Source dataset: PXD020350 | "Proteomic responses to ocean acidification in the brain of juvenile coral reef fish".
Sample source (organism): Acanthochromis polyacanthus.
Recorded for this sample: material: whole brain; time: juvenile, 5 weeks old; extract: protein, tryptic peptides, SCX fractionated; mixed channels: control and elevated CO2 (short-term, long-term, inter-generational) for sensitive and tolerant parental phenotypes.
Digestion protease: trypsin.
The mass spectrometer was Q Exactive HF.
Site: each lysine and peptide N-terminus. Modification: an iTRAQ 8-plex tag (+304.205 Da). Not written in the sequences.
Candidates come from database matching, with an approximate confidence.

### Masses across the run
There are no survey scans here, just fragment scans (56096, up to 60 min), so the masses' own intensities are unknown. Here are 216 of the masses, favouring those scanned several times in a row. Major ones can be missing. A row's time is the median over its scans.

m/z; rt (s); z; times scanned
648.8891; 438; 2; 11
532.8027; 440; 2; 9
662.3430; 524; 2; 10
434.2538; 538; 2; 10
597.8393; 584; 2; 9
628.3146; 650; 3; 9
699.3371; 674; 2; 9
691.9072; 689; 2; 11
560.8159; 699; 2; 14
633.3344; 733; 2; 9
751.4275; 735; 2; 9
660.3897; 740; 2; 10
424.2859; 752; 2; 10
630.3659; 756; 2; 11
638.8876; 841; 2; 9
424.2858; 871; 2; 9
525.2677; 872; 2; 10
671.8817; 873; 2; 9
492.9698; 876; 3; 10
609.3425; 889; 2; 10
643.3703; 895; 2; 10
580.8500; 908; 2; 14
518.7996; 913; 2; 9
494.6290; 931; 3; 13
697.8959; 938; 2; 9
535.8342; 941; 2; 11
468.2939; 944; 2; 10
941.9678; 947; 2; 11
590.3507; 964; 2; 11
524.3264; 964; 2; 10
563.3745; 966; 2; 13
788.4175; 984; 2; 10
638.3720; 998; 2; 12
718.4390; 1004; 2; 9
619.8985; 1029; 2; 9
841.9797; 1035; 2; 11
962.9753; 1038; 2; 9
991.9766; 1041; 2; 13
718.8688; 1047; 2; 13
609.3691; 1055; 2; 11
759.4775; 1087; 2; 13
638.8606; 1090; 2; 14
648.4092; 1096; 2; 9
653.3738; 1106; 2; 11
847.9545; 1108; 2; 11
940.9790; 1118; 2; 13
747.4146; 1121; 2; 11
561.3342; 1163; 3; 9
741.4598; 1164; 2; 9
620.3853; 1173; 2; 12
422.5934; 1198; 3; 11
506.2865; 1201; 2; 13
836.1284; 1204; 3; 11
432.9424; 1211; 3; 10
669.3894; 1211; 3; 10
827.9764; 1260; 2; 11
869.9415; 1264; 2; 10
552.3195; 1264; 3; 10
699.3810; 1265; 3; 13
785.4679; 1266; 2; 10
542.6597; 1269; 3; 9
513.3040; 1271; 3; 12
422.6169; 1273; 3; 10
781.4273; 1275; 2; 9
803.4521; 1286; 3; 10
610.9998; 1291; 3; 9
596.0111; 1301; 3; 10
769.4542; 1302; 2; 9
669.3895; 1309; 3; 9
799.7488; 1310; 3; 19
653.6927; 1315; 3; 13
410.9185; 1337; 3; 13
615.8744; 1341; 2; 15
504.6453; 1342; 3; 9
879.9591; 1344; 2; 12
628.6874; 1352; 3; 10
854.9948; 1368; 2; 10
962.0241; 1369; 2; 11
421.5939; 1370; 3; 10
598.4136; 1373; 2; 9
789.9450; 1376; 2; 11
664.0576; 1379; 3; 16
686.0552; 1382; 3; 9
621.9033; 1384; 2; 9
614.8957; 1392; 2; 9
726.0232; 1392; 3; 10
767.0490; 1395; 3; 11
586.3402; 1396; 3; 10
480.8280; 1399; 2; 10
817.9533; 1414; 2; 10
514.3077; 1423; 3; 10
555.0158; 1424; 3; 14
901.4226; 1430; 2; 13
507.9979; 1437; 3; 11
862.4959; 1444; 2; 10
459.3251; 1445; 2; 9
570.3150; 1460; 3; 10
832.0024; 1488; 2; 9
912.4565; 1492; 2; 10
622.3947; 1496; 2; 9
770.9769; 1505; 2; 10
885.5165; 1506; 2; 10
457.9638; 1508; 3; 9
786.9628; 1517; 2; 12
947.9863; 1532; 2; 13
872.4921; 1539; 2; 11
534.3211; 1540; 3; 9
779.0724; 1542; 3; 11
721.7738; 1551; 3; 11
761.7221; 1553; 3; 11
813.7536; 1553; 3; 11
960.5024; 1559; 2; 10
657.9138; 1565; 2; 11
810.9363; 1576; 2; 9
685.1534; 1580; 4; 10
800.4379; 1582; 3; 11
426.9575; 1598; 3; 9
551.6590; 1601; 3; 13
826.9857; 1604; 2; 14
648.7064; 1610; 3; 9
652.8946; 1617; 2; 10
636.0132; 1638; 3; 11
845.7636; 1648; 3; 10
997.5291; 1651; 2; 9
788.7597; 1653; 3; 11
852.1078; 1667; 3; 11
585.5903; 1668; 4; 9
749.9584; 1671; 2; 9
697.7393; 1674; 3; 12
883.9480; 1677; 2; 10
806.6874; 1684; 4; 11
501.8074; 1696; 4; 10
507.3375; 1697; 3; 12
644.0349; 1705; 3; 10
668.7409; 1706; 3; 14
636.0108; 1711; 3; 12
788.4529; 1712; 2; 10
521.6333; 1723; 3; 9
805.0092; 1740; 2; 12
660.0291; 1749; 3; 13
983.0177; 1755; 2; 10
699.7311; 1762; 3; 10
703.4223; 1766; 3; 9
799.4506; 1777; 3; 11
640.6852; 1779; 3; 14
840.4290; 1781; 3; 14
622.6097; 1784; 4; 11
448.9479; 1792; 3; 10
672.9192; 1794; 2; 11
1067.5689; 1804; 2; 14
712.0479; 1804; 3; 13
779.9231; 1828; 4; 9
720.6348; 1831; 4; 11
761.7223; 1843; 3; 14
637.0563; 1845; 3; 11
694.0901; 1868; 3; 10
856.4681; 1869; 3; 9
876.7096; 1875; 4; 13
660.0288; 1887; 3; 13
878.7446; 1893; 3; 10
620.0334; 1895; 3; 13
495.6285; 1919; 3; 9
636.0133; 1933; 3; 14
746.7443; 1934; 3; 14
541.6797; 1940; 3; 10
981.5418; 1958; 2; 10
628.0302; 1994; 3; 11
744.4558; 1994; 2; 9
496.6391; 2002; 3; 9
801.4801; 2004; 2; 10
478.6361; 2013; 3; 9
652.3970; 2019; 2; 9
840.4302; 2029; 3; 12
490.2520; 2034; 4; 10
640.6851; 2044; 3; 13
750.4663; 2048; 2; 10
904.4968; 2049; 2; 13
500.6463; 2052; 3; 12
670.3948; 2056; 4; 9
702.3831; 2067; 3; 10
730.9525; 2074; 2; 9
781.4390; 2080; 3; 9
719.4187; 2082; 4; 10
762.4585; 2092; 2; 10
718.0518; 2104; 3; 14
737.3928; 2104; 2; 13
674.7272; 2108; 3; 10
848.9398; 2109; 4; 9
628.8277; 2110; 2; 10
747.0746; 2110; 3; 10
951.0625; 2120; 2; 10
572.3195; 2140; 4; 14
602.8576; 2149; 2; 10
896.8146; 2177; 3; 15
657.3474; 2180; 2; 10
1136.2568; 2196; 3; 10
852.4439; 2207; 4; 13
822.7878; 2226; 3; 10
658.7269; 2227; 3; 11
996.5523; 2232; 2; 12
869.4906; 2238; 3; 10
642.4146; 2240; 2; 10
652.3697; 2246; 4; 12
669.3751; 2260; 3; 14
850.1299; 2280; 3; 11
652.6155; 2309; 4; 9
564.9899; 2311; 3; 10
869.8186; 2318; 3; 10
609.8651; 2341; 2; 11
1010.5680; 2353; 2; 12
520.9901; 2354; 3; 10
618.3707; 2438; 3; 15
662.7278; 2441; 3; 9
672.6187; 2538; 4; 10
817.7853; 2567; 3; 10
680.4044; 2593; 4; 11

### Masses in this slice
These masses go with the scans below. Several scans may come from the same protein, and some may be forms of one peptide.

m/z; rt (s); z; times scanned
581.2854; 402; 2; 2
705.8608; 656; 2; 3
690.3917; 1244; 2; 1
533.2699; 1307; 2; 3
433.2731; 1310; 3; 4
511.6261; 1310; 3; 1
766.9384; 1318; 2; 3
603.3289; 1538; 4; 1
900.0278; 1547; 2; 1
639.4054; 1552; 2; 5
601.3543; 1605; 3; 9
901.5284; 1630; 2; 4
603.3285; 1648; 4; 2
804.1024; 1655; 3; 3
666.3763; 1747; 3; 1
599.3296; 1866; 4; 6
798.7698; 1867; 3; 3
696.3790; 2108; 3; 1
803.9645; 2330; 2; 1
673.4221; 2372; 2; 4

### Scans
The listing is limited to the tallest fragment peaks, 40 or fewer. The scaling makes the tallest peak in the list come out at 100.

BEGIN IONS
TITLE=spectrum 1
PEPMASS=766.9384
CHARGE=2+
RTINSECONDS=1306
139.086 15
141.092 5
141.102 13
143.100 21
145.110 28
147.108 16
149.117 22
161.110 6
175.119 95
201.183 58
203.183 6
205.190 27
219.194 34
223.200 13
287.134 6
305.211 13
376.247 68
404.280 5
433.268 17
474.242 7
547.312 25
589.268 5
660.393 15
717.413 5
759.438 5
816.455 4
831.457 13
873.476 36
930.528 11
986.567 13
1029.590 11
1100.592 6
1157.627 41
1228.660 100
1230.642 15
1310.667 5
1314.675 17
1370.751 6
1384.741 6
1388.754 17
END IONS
Fragment assignments:
m/z 175.119: y1 +R
m/z 759.438: y7
m/z 816.455: y8 +G
m/z 873.476: y9 +G
m/z 986.567: y10 +L
m/z 1100.592: y11 +N
m/z 1157.627: y12 +G
m/z 376.247: b1 +A
m/z 433.268: b2 +G
m/z 547.312: b3 +N
m/z 660.393: b4 +L
m/z 717.413: b5 +G
m/z 831.457: b7 +GG
m/z 930.528: b8 +V
m/z 1029.590: b9 +V
m/z 287.134: y2-NH3
m/z 305.211: intact tag
Putative peptide: AGNLGGGVVSIER (very high, 99%)
Source protein: Large ribosomal subunit protein eL22 (A0A3Q1FSS2)

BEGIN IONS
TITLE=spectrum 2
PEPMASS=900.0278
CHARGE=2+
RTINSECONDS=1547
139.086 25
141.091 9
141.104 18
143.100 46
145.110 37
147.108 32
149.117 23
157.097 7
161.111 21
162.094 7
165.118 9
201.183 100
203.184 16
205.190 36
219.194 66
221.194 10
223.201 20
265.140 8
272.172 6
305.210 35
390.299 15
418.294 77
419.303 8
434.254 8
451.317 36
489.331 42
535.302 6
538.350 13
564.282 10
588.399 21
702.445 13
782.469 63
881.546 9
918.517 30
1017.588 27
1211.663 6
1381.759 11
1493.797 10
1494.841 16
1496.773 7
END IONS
Fragment assignments:
m/z 451.317: y1 +K
m/z 538.350: y2 +S
m/z 782.469: y4 +PF
m/z 881.546: y5 +V
m/z 1211.663: y8 +NSE
m/z 1381.759: y10 +AV
m/z 418.294: b1 +I
m/z 489.331: b2 +A
m/z 588.399: b3 +V
m/z 702.445: b4 +N
m/z 918.517: b6 +SE
m/z 1017.588: b7 +V
m/z 390.299: a1
m/z 305.210: intact tag
Putative peptide: IAVNSEVPFSK (very high, 99%)
Source protein: a variant or close relative of Large ribosomal subunit protein eL22 (A0A3Q1FSS2)

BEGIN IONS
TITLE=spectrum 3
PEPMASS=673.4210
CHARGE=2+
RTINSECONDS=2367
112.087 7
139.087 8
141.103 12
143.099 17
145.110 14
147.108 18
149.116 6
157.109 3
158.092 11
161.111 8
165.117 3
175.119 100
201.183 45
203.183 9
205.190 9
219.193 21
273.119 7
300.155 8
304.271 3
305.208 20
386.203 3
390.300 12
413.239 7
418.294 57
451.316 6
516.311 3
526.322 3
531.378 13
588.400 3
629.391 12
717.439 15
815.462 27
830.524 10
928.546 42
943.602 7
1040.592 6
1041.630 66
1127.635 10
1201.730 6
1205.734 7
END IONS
Fragment assignments:
m/z 175.119: y1 +R
m/z 516.311: y4 +LLD
m/z 629.391: y5 +L
m/z 815.462: y7 +GE
m/z 928.546: y8 +L
m/z 418.294: b1 +L
m/z 531.378: b2 +L
m/z 588.400: b3 +G
m/z 717.439: b4 +E
m/z 830.524: b5 +L
m/z 943.602: b6 +L
m/z 157.109: y1-H2O
m/z 158.092: y1-NH3
m/z 273.119: y2-NH3
m/z 386.203: y3-NH3
m/z 390.300: a1
m/z 300.155: int. LGE
m/z 413.239: int. LGEL
m/z 112.087: imm R-NH3
Putative peptide: LLGELLLDR (very high, 99%)
Source protein: Calcium binding protein 39 (A0A3Q1G6N0)

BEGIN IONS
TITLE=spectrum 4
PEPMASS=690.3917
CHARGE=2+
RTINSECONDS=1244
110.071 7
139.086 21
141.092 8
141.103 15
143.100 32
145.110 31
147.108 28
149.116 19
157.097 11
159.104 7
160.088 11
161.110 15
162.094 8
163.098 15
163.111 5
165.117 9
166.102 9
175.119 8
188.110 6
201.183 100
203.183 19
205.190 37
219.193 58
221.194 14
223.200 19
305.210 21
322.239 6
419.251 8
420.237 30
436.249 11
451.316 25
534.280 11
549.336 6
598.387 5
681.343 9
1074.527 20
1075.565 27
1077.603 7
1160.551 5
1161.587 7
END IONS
Fragment assignments:
m/z 451.316: y1 +K
m/z 598.387: y2 +F
m/z 681.343: b4
Putative peptide: M[+15.9949]ATGTFK (low, 60%)
Source protein: Uncharacterized protein (A0A3Q1EST9), if the peptide is right

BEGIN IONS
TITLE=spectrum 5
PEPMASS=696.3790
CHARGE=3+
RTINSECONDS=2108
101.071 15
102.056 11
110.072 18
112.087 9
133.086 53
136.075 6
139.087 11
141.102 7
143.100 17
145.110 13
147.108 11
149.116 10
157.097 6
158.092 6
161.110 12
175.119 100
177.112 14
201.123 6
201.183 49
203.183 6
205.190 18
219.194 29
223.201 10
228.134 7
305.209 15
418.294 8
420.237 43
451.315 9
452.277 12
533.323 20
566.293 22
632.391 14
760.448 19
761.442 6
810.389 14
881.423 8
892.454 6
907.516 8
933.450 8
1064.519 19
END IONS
Fragment assignments:
m/z 175.119: y1 +R
m/z 566.293: y4 +YID
m/z 420.237: b1 +D
m/z 533.323: b2 +I
m/z 632.391: b3 +V
m/z 760.448: b4 +Q
m/z 907.516: b5 +F
m/z 158.092: y1-NH3
m/z 1064.519: y8-NH3
m/z 101.071: imm Q
m/z 112.087: imm R-NH3
m/z 136.075: imm Y
Putative peptide: DIVQFVPFRDYIDR (very high, 99%)
Source protein: Copine-8 (A0A3Q1G951)

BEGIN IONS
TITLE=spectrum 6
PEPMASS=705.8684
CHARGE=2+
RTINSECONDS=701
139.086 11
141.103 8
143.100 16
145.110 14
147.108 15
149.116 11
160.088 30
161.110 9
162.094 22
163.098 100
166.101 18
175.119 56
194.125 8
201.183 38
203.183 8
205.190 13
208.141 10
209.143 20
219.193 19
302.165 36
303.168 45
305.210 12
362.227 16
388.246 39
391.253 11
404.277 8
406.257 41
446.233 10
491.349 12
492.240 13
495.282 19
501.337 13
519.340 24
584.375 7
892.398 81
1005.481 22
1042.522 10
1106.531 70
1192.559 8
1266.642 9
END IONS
Fragment assignments:
m/z 175.119: y1 +R
m/z 492.240: y4 +TSE
m/z 892.398: y8
m/z 1005.481: y9 +I
m/z 406.257: b1 +T
m/z 519.340: b2 +I
m/z 501.337: b2-H2O
m/z 491.349: a2
m/z 305.210: intact tag
Putative peptide: TIPSSETSER (high, 90%)
Source protein: B-cell CLL/lymphoma 7 protein family member A (A0A3Q1F3B5)

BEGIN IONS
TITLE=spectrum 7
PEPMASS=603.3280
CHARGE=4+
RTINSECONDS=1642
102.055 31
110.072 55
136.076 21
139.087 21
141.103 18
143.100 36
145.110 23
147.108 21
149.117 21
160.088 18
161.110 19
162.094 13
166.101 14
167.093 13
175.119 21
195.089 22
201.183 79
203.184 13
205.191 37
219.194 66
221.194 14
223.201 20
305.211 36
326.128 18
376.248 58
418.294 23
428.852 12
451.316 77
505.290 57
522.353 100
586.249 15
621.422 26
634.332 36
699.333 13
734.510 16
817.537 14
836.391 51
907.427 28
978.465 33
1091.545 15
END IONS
Fragment assignments:
m/z 451.316: y1 +K
m/z 522.353: y2 +A
m/z 621.422: y3 +V
m/z 734.510: y4 +I
m/z 376.248: b1 +A
m/z 505.290: b2 +E
m/z 634.332: b3 +E
m/z 836.391: b5 +SD
m/z 907.427: b6 +A
m/z 978.465: b7 +A
m/z 1091.545: b8 +L
m/z 817.537: y5-CH4SO
m/z 326.128: int. GHM
m/z 102.055: imm E
m/z 110.072: imm H
m/z 305.211: intact tag
Putative peptide: AEESDAALLGHMM[+15.9949]IVAK (moderate, 65%); else AEESDAALLGHM[+15.9949]MIVAK (very low, 35%)
Source protein: Histidine triad nucleotide binding protein 1 (A0A3Q1FDM3)

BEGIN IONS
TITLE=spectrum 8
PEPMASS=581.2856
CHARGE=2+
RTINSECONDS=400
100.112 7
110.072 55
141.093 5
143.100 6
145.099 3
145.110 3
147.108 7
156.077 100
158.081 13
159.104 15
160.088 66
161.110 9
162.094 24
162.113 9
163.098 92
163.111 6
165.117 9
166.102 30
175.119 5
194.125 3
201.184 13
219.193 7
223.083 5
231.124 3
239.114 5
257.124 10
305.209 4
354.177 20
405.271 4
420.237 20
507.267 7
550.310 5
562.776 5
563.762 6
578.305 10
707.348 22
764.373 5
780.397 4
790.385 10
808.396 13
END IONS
Fragment assignments:
m/z 156.077: y1 +H
m/z 257.124: y2 +T
m/z 354.177: y3 +P
m/z 420.237: b1 +D
m/z 507.267: b2 +S
m/z 578.305: b3 +A
m/z 707.348: b4 +E
m/z 808.396: b5 +T
m/z 239.114: y2-H2O
m/z 790.385: b5-H2O
m/z 550.310: a3
m/z 780.397: a5
m/z 110.072: imm H
m/z 305.209: intact tag
Putative peptide: DSAETPTH (very high, 99%)
Source protein: Protein preY, mitochondrial (A0A3Q1EJU2)

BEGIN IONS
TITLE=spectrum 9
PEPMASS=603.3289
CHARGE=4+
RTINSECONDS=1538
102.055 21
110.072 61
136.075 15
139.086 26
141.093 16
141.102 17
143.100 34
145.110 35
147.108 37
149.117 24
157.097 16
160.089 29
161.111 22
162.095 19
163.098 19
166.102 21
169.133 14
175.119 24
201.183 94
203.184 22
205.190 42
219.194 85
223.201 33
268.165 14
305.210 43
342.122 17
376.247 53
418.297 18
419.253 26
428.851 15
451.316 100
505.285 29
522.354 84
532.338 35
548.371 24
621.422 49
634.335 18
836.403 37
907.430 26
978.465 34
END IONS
Fragment assignments:
m/z 451.316: y1 +K
m/z 522.354: y2 +A
m/z 621.422: y3 +V
m/z 376.247: b1 +A
m/z 505.285: b2 +E
m/z 634.335: b3 +E
m/z 836.403: b5 +SD
m/z 907.430: b6 +A
m/z 978.465: b7 +A
m/z 102.055: imm E
m/z 110.072: imm H
m/z 305.210: intact tag
Putative peptide: AEESDAALLGHMM[+15.9949]IVAK (low, 60%); else AEESDAALLGHM[+15.9949]MIVAK (very low, 35%)
Source protein: Histidine triad nucleotide binding protein 1 (A0A3Q1FDM3)

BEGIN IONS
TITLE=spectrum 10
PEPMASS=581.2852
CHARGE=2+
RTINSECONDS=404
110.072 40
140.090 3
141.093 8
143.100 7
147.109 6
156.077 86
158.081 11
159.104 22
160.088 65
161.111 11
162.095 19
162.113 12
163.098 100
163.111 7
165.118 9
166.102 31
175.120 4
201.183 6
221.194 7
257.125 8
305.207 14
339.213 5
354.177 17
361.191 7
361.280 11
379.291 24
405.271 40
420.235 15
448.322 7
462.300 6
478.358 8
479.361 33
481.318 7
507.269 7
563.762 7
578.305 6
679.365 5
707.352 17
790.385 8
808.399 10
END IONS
Same precursor as scan 8 and at about the same time. The peaks in common include that scan's b1, b2, b3, b4, b5, y1, y2 and y3.
Fragment assignments:
m/z 156.077: y1 +H
m/z 257.125: y2 +T
m/z 354.177: y3 +P
m/z 420.235: b1 +D
m/z 507.269: b2 +S
m/z 578.305: b3 +A
m/z 707.352: b4 +E
m/z 808.399: b5 +T
m/z 790.385: b5-H2O
m/z 110.072: imm H
Putative peptide: DSAETPTH (very high, 99%)
Source protein: Protein preY, mitochondrial (A0A3Q1EJU2)

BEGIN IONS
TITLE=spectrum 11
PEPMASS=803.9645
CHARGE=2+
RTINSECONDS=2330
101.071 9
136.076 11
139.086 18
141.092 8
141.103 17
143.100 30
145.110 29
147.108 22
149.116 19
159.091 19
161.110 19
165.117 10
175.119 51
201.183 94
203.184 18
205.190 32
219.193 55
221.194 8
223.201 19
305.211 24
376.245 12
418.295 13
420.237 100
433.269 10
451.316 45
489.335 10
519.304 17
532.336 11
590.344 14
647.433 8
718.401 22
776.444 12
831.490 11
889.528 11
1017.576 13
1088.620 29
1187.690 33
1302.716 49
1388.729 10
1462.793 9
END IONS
Fragment assignments:
m/z 175.119: y1 +R
m/z 776.444: y6
m/z 889.528: y7 +I
m/z 1017.576: y8 +Q
m/z 1088.620: y9 +A
m/z 1187.690: y10 +V
m/z 420.237: b1 +D
m/z 519.304: b2 +V
m/z 590.344: b3 +A
m/z 718.401: b4 +Q
m/z 831.490: b5 +I
m/z 1302.716: b9-NH3
m/z 101.071: imm Q
m/z 305.211: intact tag
Putative peptide: DVAQIFNNILR (very high, 99%)
Source protein: Calcium binding protein 39 (A0A3Q1G6N0)

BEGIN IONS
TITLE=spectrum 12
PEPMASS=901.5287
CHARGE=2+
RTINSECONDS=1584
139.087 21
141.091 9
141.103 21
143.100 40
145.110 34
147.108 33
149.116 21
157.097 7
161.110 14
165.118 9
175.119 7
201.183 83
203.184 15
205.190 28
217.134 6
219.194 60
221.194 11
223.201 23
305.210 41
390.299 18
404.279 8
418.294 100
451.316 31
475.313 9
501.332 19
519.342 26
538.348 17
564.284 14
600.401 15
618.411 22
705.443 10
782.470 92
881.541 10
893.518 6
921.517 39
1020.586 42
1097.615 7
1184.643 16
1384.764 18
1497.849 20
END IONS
Fragment assignments:
m/z 451.316: y1 +K
m/z 538.348: y2 +S
m/z 782.470: y4 +PF
m/z 881.541: y5 +V
m/z 1097.615: y7 +SE
m/z 1184.643: y8 +S
m/z 1384.764: y10 +TV
m/z 418.294: b1 +I
m/z 519.342: b2 +T
m/z 618.411: b3 +V
m/z 705.443: b4 +S
m/z 921.517: b6 +SE
m/z 1020.586: b7 +V
m/z 501.332: b2-H2O
m/z 600.401: b3-H2O
m/z 390.299: a1
m/z 893.518: a6
m/z 305.210: intact tag
Putative peptide: ITVSSEVPFSK (very high, 99%)
Source protein: Large ribosomal subunit protein eL22 (A0A3Q1FSS2)

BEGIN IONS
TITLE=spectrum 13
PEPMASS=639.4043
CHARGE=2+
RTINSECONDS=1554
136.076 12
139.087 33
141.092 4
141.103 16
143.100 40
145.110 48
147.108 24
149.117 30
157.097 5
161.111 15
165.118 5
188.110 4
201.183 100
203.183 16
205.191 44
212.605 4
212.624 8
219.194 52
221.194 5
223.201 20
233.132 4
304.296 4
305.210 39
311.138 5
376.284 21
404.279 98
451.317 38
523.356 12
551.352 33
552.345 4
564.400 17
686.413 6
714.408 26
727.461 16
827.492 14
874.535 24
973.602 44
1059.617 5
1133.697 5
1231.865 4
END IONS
Fragment assignments: -
Putative peptide: none found

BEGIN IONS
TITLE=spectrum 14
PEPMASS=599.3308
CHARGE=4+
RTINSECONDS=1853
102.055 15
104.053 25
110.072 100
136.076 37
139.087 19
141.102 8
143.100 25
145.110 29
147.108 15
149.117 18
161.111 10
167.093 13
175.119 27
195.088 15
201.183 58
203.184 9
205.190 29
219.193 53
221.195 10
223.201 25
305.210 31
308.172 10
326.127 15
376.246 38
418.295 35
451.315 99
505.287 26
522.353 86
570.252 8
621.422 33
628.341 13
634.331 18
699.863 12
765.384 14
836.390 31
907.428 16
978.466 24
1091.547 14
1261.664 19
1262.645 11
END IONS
Fragment assignments:
m/z 451.315: y1 +K
m/z 522.353: y2 +A
m/z 621.422: y3 +V
m/z 376.246: b1 +A
m/z 505.287: b2 +E
m/z 634.331: b3 +E
m/z 836.390: b5 +SD
m/z 907.428: b6 +A
m/z 978.466: b7 +A
m/z 1091.547: b8 +L
m/z 1261.664: b10 +LG
m/z 699.863: b11²⁺ +H
m/z 765.384: b12²⁺ +M
m/z 167.093: int. GH-CO
m/z 195.088: int. GH
m/z 308.172: int. LGH
m/z 326.127: int. GHM
m/z 102.055: imm E
m/z 104.053: imm M
m/z 110.072: imm H
m/z 305.210: intact tag
Putative peptide: AEESDAALLGHMMIVAK (very high, 99%)
Source protein: Histidine triad nucleotide binding protein 1 (A0A3Q1FDM3)

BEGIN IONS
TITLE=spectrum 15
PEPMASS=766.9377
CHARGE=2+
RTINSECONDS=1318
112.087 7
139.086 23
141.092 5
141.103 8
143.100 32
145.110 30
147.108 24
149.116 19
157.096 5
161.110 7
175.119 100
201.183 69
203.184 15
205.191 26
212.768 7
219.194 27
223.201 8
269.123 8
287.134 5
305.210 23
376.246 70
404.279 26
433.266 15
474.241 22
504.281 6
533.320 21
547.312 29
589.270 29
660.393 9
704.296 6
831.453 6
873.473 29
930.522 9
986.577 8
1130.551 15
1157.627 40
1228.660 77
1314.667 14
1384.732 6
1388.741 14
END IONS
The same precursor as scan 1 and at about the same time. Shared peaks include scan 1's b3, b4, b7, b8, y1, y9, y10 and y12.
Fragment assignments:
m/z 175.119: y1 +R
m/z 504.281: y4 +SIE
m/z 873.473: y9
m/z 986.577: y10 +L
m/z 1157.627: y12 +GN
m/z 376.246: b1 +A
m/z 433.266: b2 +G
m/z 547.312: b3 +N
m/z 660.393: b4 +L
m/z 831.453: b7 +GGG
m/z 930.522: b8 +V
m/z 287.134: y2-NH3
m/z 112.087: imm R-NH3
m/z 305.210: intact tag
Putative peptide: AGNLGGGVVSIER (very high, 99%)
Source protein: Large ribosomal subunit protein eL22 (A0A3Q1FSS2)

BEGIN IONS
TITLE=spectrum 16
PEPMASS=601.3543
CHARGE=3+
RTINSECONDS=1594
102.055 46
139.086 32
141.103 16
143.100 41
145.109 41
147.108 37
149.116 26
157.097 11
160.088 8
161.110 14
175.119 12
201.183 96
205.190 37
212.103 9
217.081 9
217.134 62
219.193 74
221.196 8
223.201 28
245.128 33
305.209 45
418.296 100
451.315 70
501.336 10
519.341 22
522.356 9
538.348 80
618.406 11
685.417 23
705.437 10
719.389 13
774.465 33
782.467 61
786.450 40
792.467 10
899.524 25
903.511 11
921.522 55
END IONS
The same neutral mass as scan 12, in a different charge state and at about the same time. The peaks in common include that scan's b1, b2, b3, b4, b6, y1, y2 and y4.
Fragment assignments:
m/z 451.315: y1 +K
m/z 538.348: y2 +S
m/z 685.417: y3 +F
m/z 782.467: y4 +P
m/z 418.296: b1 +I
m/z 519.341: b2 +T
m/z 618.406: b3 +V
m/z 705.437: b4 +S
m/z 792.467: b5 +S
m/z 921.522: b6 +E
m/z 501.336: b2-H2O
m/z 774.465: b5-H2O
m/z 903.511: b6-H2O
m/z 102.055: imm E
m/z 305.209: intact tag
Putative peptide: ITVSSEVPFSK (very high, 99%)
Source protein: Large ribosomal subunit protein eL22 (A0A3Q1FSS2)

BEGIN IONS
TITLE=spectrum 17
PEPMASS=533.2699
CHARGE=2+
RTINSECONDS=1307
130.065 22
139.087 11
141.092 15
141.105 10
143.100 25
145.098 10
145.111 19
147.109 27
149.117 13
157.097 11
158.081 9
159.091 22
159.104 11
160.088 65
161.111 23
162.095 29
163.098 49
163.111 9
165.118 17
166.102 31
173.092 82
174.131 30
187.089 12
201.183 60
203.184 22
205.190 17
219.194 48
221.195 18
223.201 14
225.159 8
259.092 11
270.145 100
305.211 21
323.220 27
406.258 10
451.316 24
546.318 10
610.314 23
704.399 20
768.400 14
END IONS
Fragment assignments:
m/z 173.092: y2 +PG
m/z 270.145: y3 +P
m/z 406.258: b1 +T
m/z 610.314: b3 +M[+15.9949]G
m/z 546.318: b3-CH4SO
m/z 159.091: imm W
m/z 305.211: intact tag
Putative peptide: TM[+15.9949]GWPPG (high, 95%)
Source protein: Histidine triad nucleotide binding protein 1 (A0A3Q1FDM3)

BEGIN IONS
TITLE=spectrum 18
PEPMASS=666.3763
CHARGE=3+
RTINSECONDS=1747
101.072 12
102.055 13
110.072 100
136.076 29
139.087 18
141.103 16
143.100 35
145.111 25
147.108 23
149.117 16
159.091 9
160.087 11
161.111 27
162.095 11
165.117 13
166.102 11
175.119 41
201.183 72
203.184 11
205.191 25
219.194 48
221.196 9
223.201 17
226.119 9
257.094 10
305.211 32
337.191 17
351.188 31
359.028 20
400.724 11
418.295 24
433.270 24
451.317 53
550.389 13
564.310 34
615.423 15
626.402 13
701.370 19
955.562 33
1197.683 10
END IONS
Fragment assignments:
m/z 175.119: y1 +R
m/z 615.423: y5
m/z 955.562: y8 +PQD
m/z 1197.683: y10 +LE
m/z 433.270: b1 +Q
m/z 564.310: b2 +M
m/z 701.370: b3 +H
m/z 351.188: b3²⁺
m/z 400.724: b4²⁺ +V
m/z 101.072: imm Q
m/z 102.055: imm E
m/z 110.072: imm H
m/z 305.211: intact tag
Putative peptide: QMHVLEPQDLLITR (very high, 99%)
Source protein: GTPase-activating Rap/Ran-GAP domain-like protein 3 (A0A3Q1GPL7)

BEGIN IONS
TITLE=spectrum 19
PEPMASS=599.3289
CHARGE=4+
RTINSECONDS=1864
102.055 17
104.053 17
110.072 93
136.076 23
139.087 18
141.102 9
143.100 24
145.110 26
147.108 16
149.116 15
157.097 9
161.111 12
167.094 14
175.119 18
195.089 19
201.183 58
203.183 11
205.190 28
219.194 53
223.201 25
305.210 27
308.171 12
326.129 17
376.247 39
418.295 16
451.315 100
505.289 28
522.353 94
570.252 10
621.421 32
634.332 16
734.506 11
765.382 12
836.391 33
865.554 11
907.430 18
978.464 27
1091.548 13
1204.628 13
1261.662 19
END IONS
The same precursor as scan 14 and at about the same time. Recurring here: scan 14's b6, b7, b8, b10, b12²⁺, y1, y2 and y3.
Fragment assignments:
m/z 451.315: y1 +K
m/z 522.353: y2 +A
m/z 621.421: y3 +V
m/z 734.506: y4 +I
m/z 865.554: y5 +M
m/z 376.247: b1 +A
m/z 505.289: b2 +E
m/z 634.332: b3 +E
m/z 836.391: b5 +SD
m/z 907.430: b6 +A
m/z 978.464: b7 +A
m/z 1091.548: b8 +L
m/z 1204.628: b9 +L
m/z 1261.662: b10 +G
m/z 765.382: b12²⁺ +HM
m/z 167.094: int. GH-CO
m/z 195.089: int. GH
m/z 308.171: int. LGH
m/z 326.129: int. GHM
m/z 102.055: imm E
m/z 104.053: imm M
m/z 110.072: imm H
m/z 305.210: intact tag
Putative peptide: AEESDAALLGHMMIVAK (very high, 99%)
Source protein: Histidine triad nucleotide binding protein 1 (A0A3Q1FDM3)

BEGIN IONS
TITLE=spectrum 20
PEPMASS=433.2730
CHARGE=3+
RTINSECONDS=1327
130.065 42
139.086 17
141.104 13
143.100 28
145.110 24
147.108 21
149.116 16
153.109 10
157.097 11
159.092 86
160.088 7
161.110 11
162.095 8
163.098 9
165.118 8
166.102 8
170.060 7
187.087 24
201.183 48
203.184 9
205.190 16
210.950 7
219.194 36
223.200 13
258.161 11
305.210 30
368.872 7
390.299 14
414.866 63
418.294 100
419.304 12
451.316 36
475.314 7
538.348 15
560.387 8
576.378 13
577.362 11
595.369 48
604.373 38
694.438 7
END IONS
Fragment assignments: -
Putative peptide: not identified

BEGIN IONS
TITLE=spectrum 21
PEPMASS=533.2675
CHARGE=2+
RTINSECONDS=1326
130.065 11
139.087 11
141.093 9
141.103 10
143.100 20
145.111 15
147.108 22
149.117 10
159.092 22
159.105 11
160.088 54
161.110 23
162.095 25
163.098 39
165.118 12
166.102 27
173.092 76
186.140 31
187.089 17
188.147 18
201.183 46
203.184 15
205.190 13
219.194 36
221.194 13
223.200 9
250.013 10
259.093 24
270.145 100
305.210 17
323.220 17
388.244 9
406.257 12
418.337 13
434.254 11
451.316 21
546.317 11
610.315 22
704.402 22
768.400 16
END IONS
The same precursor as scan 17 and at about the same time. Shared peaks include that scan's b1, b3, y2 and y3.
Fragment assignments:
m/z 173.092: y2 +PG
m/z 270.145: y3 +P
m/z 406.257: b1 +T
m/z 610.315: b3 +M[+15.9949]G
m/z 546.317: b3-CH4SO
m/z 159.092: imm W
m/z 305.210: intact tag
Putative peptide: TM[+15.9949]GWPPG (high, 95%)
Source protein: Histidine triad nucleotide binding protein 1 (A0A3Q1FDM3)

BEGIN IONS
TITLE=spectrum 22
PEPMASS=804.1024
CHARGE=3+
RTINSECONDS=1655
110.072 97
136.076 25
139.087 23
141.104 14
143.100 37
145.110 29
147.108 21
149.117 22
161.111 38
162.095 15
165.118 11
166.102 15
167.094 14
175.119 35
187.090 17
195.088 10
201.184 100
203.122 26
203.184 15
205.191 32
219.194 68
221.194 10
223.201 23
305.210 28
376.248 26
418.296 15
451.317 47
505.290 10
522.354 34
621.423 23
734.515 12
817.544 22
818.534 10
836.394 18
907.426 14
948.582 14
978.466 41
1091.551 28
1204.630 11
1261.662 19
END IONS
Against scan 14, this peptide measures about 15.99 Da heavier. Recurring here: scan 14's b5, b6, b7, b8, b10, y1, y2 and y3.
Fragment assignments:
m/z 451.317: y1 +K
m/z 522.354: y2 +A
m/z 621.423: y3 +V
m/z 734.515: y4 +I
m/z 376.248: b1 +A
m/z 505.290: b2 +E
m/z 836.394: b5 +ESD
m/z 907.426: b6 +A
m/z 978.466: b7 +A
m/z 1091.551: b8 +L
m/z 1204.630: b9 +L
m/z 1261.662: b10 +G
m/z 817.544: y5-CH4SO
m/z 948.582: y6-CH4SO
m/z 110.072: imm H
m/z 305.210: intact tag
Putative peptide: AEESDAALLGHMM[+15.9949]IVAK (low, 55%); else AEESDAALLGHM[+15.9949]MIVAK (low, 45%)
Source protein: Histidine triad nucleotide binding protein 1 (A0A3Q1FDM3)

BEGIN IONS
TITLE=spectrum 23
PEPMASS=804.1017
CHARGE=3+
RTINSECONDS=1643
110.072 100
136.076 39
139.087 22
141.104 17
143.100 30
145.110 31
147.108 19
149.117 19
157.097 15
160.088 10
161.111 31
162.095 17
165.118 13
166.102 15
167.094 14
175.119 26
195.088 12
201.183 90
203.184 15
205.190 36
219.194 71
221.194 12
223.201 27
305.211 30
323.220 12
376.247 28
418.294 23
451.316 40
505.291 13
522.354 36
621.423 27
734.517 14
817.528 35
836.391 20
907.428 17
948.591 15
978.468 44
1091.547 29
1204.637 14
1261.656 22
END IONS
Relative to scan 14, the neutral mass is about 15.99 Da heavier. Shared peaks include that scan's b5, b6, b7, b8, b10, y1, y2 and y3.
Fragment assignments:
m/z 451.316: y1 +K
m/z 522.354: y2 +A
m/z 621.423: y3 +V
m/z 376.247: b1 +A
m/z 505.291: b2 +E
m/z 836.391: b5 +ESD
m/z 907.428: b6 +A
m/z 978.468: b7 +A
m/z 1091.547: b8 +L
m/z 1204.637: b9 +L
m/z 1261.656: b10 +G
m/z 110.072: imm H
m/z 305.211: intact tag
Putative peptide: AEESDAALLGHMM[+15.9949]IVAK (low, 55%); else AEESDAALLGHM[+15.9949]MIVAK (low, 40%)
Source protein: Histidine triad nucleotide binding protein 1 (A0A3Q1FDM3)

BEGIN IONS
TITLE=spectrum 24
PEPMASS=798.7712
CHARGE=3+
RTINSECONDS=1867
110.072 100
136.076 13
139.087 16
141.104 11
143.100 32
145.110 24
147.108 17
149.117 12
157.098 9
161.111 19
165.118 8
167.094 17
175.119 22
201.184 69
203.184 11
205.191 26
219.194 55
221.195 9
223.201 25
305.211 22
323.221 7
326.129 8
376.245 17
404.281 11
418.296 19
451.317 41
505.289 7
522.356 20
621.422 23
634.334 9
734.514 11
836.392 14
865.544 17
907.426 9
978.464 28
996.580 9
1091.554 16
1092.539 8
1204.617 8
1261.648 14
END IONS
The same neutral mass as scan 14, in a different charge state and at about the same time. Shared peaks include scan 14's b5, b6, b7, b8, b10, y1, y2 and y3.
Fragment assignments:
m/z 451.317: y1 +K
m/z 522.356: y2 +A
m/z 621.422: y3 +V
m/z 734.514: y4 +I
m/z 865.544: y5 +M
m/z 996.580: y6 +M
m/z 376.245: b1 +A
m/z 505.289: b2 +E
m/z 634.334: b3 +E
m/z 836.392: b5 +SD
m/z 907.426: b6 +A
m/z 978.464: b7 +A
m/z 1091.554: b8 +L
m/z 1204.617: b9 +L
m/z 1261.648: b10 +G
m/z 326.129: int. GHM
m/z 110.072: imm H
m/z 305.211: intact tag
Putative peptide: AEESDAALLGHMMIVAK (very high, 99%)
Source protein: Histidine triad nucleotide binding protein 1 (A0A3Q1FDM3)

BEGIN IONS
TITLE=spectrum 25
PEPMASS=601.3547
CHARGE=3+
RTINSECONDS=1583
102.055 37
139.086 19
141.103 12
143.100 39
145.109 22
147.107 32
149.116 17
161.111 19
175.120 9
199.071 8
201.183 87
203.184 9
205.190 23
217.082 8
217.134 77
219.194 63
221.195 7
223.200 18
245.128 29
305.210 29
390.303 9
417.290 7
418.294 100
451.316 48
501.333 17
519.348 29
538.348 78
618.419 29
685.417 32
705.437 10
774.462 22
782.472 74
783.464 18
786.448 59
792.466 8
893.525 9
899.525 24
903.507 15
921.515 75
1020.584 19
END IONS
Same neutral mass as scan 12, at another charge and at about the same time. Shared peaks include scan 12's b2, b3, b4, b6, b7, y1, y2 and y4.
Fragment assignments:
m/z 451.316: y1 +K
m/z 538.348: y2 +S
m/z 685.417: y3 +F
m/z 782.472: y4 +P
m/z 418.294: b1 +I
m/z 519.348: b2 +T
m/z 618.419: b3 +V
m/z 705.437: b4 +S
m/z 792.466: b5 +S
m/z 921.515: b6 +E
m/z 1020.584: b7 +V
m/z 501.333: b2-H2O
m/z 774.462: b5-H2O
m/z 903.507: b6-H2O
m/z 390.303: a1
m/z 893.525: a6
m/z 199.071: int. SE-H2O
m/z 217.082: int. SE
m/z 217.134: int. PF-CO
m/z 245.128: int. PF
m/z 102.055: imm E
m/z 305.210: intact tag
Putative peptide: ITVSSEVPFSK (very high, 99%)
Source protein: Large ribosomal subunit protein eL22 (A0A3Q1FSS2)

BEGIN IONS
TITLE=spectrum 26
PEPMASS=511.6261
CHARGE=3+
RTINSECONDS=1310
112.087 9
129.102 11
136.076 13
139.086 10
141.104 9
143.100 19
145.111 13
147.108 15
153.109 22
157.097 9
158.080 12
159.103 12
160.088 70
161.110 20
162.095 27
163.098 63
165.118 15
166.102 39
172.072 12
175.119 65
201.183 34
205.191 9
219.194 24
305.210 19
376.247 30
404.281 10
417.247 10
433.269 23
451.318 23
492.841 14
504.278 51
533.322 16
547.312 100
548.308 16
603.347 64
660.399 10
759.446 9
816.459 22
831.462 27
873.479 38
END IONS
Same neutral mass as scan 15, in a different charge state and at about the same time. Recurring here: scan 15's b1, b2, b3, b4, b7, y1, y4 and y9.
Fragment assignments:
m/z 175.119: y1 +R
m/z 417.247: y3 +IE
m/z 504.278: y4 +S
m/z 603.347: y5 +V
m/z 816.459: y8 +GGV
m/z 873.479: y9 +G
m/z 376.247: b1 +A
m/z 433.269: b2 +G
m/z 547.312: b3 +N
m/z 660.399: b4 +L
m/z 831.462: b7 +GGG
m/z 129.102: int. GV-CO
m/z 157.097: int. GV
m/z 172.072: int. GN
m/z 112.087: imm R-NH3
Putative peptide: AGNLGGGVVSIER (very high, 99%)
Source protein: Large ribosomal subunit protein eL22 (A0A3Q1FSS2)

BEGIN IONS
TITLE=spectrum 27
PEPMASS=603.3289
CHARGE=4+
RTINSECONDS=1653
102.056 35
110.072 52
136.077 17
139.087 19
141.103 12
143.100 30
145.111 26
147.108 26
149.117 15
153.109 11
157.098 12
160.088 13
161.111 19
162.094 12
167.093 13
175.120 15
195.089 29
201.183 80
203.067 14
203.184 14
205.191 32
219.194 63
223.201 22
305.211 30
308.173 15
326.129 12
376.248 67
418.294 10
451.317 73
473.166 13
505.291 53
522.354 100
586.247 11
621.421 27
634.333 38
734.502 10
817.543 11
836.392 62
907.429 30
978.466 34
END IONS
Compared with scan 14, this peptide measures about 15.99 Da heavier. Shared peaks include scan 14's b2, b3, b5, b6, b7, y1, y2 and y3.
Fragment assignments:
m/z 451.317: y1 +K
m/z 522.354: y2 +A
m/z 621.421: y3 +V
m/z 734.502: y4 +I
m/z 376.248: b1 +A
m/z 505.291: b2 +E
m/z 634.333: b3 +E
m/z 836.392: b5 +SD
m/z 907.429: b6 +A
m/z 978.466: b7 +A
m/z 817.543: y5-CH4SO
m/z 167.093: int. GH-CO
m/z 195.089: int. GH
m/z 203.067: int. SD
m/z 308.173: int. LGH
m/z 326.129: int. GHM
m/z 473.166: int. GHMM[+15.9949]
m/z 102.056: imm E
m/z 110.072: imm H
m/z 305.211: intact tag
Putative peptide: AEESDAALLGHMM[+15.9949]IVAK (moderate, 65%); else AEESDAALLGHM[+15.9949]MIVAK (very low, 35%)
Source protein: Histidine triad nucleotide binding protein 1 (A0A3Q1FDM3)

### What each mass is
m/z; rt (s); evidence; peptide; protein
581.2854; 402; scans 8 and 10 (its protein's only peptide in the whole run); DSAETPTH; Protein preY, mitochondrial (A0A3Q1EJU2) (rests on one peptide)
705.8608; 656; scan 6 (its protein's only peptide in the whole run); TIPSSETSER; B-cell CLL/lymphoma 7 protein family member A (A0A3Q1F3B5) (rests on one peptide)
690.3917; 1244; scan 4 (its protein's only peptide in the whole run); M[+15.9949]ATGTFK (uncertain); Uncharacterized protein (A0A3Q1EST9), if the peptide is right (rests on one peptide)
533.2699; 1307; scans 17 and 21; TM[+15.9949]GWPPG; Histidine triad nucleotide binding protein 1 (A0A3Q1FDM3)
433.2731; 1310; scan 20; unknown; -
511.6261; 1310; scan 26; AGNLGGGVVSIER; Large ribosomal subunit protein eL22 (A0A3Q1FSS2)
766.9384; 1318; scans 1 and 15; AGNLGGGVVSIER; Large ribosomal subunit protein eL22 (A0A3Q1FSS2)
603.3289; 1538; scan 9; AEESDAALLGHMM[+15.9949]IVAK (site uncertain); Histidine triad nucleotide binding protein 1 (A0A3Q1FDM3)
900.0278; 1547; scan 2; IAVNSEVPFSK; a variant or close relative of Large ribosomal subunit protein eL22 (A0A3Q1FSS2)
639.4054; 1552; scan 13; unknown; -
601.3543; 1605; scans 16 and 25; ITVSSEVPFSK; Large ribosomal subunit protein eL22 (A0A3Q1FSS2)
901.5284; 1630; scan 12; ITVSSEVPFSK; Large ribosomal subunit protein eL22 (A0A3Q1FSS2)
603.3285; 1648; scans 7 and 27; AEESDAALLGHMM[+15.9949]IVAK (site uncertain); Histidine triad nucleotide binding protein 1 (A0A3Q1FDM3)
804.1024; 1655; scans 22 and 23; AEESDAALLGHMM[+15.9949]IVAK (site uncertain); Histidine triad nucleotide binding protein 1 (A0A3Q1FDM3)
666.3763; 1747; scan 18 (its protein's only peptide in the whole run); QMHVLEPQDLLITR; GTPase-activating Rap/Ran-GAP domain-like protein 3 (A0A3Q1GPL7) (rests on one peptide)
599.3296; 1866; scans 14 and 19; AEESDAALLGHMMIVAK; Histidine triad nucleotide binding protein 1 (A0A3Q1FDM3)
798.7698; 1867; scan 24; AEESDAALLGHMMIVAK; Histidine triad nucleotide binding protein 1 (A0A3Q1FDM3)
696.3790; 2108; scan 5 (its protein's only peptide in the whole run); DIVQFVPFRDYIDR; Copine-8 (A0A3Q1G951) (rests on one peptide)
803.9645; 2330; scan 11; DVAQIFNNILR; Calcium binding protein 39 (A0A3Q1G6N0)
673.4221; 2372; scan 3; LLGELLLDR; Calcium binding protein 39 (A0A3Q1G6N0)

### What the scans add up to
- Scans 1, 2, 12, 15, 16, 25 and 26: 3 peptides of Large ribosomal subunit protein eL22 (A0A3Q1FSS2) or of its close relatives.
- Scans 3 and 11: 2 peptides of Calcium binding protein 39 (A0A3Q1G6N0). These scans cover residues 97-107 and 232-240 of its 341 residues.
- Scans 7, 9, 14, 17, 19, 21, 22, 23, 24 and 27: 2 peptides of Histidine triad nucleotide binding protein 1 (A0A3Q1FDM3). These scans cover residues 89-105 and 143-149 of its 149 residues.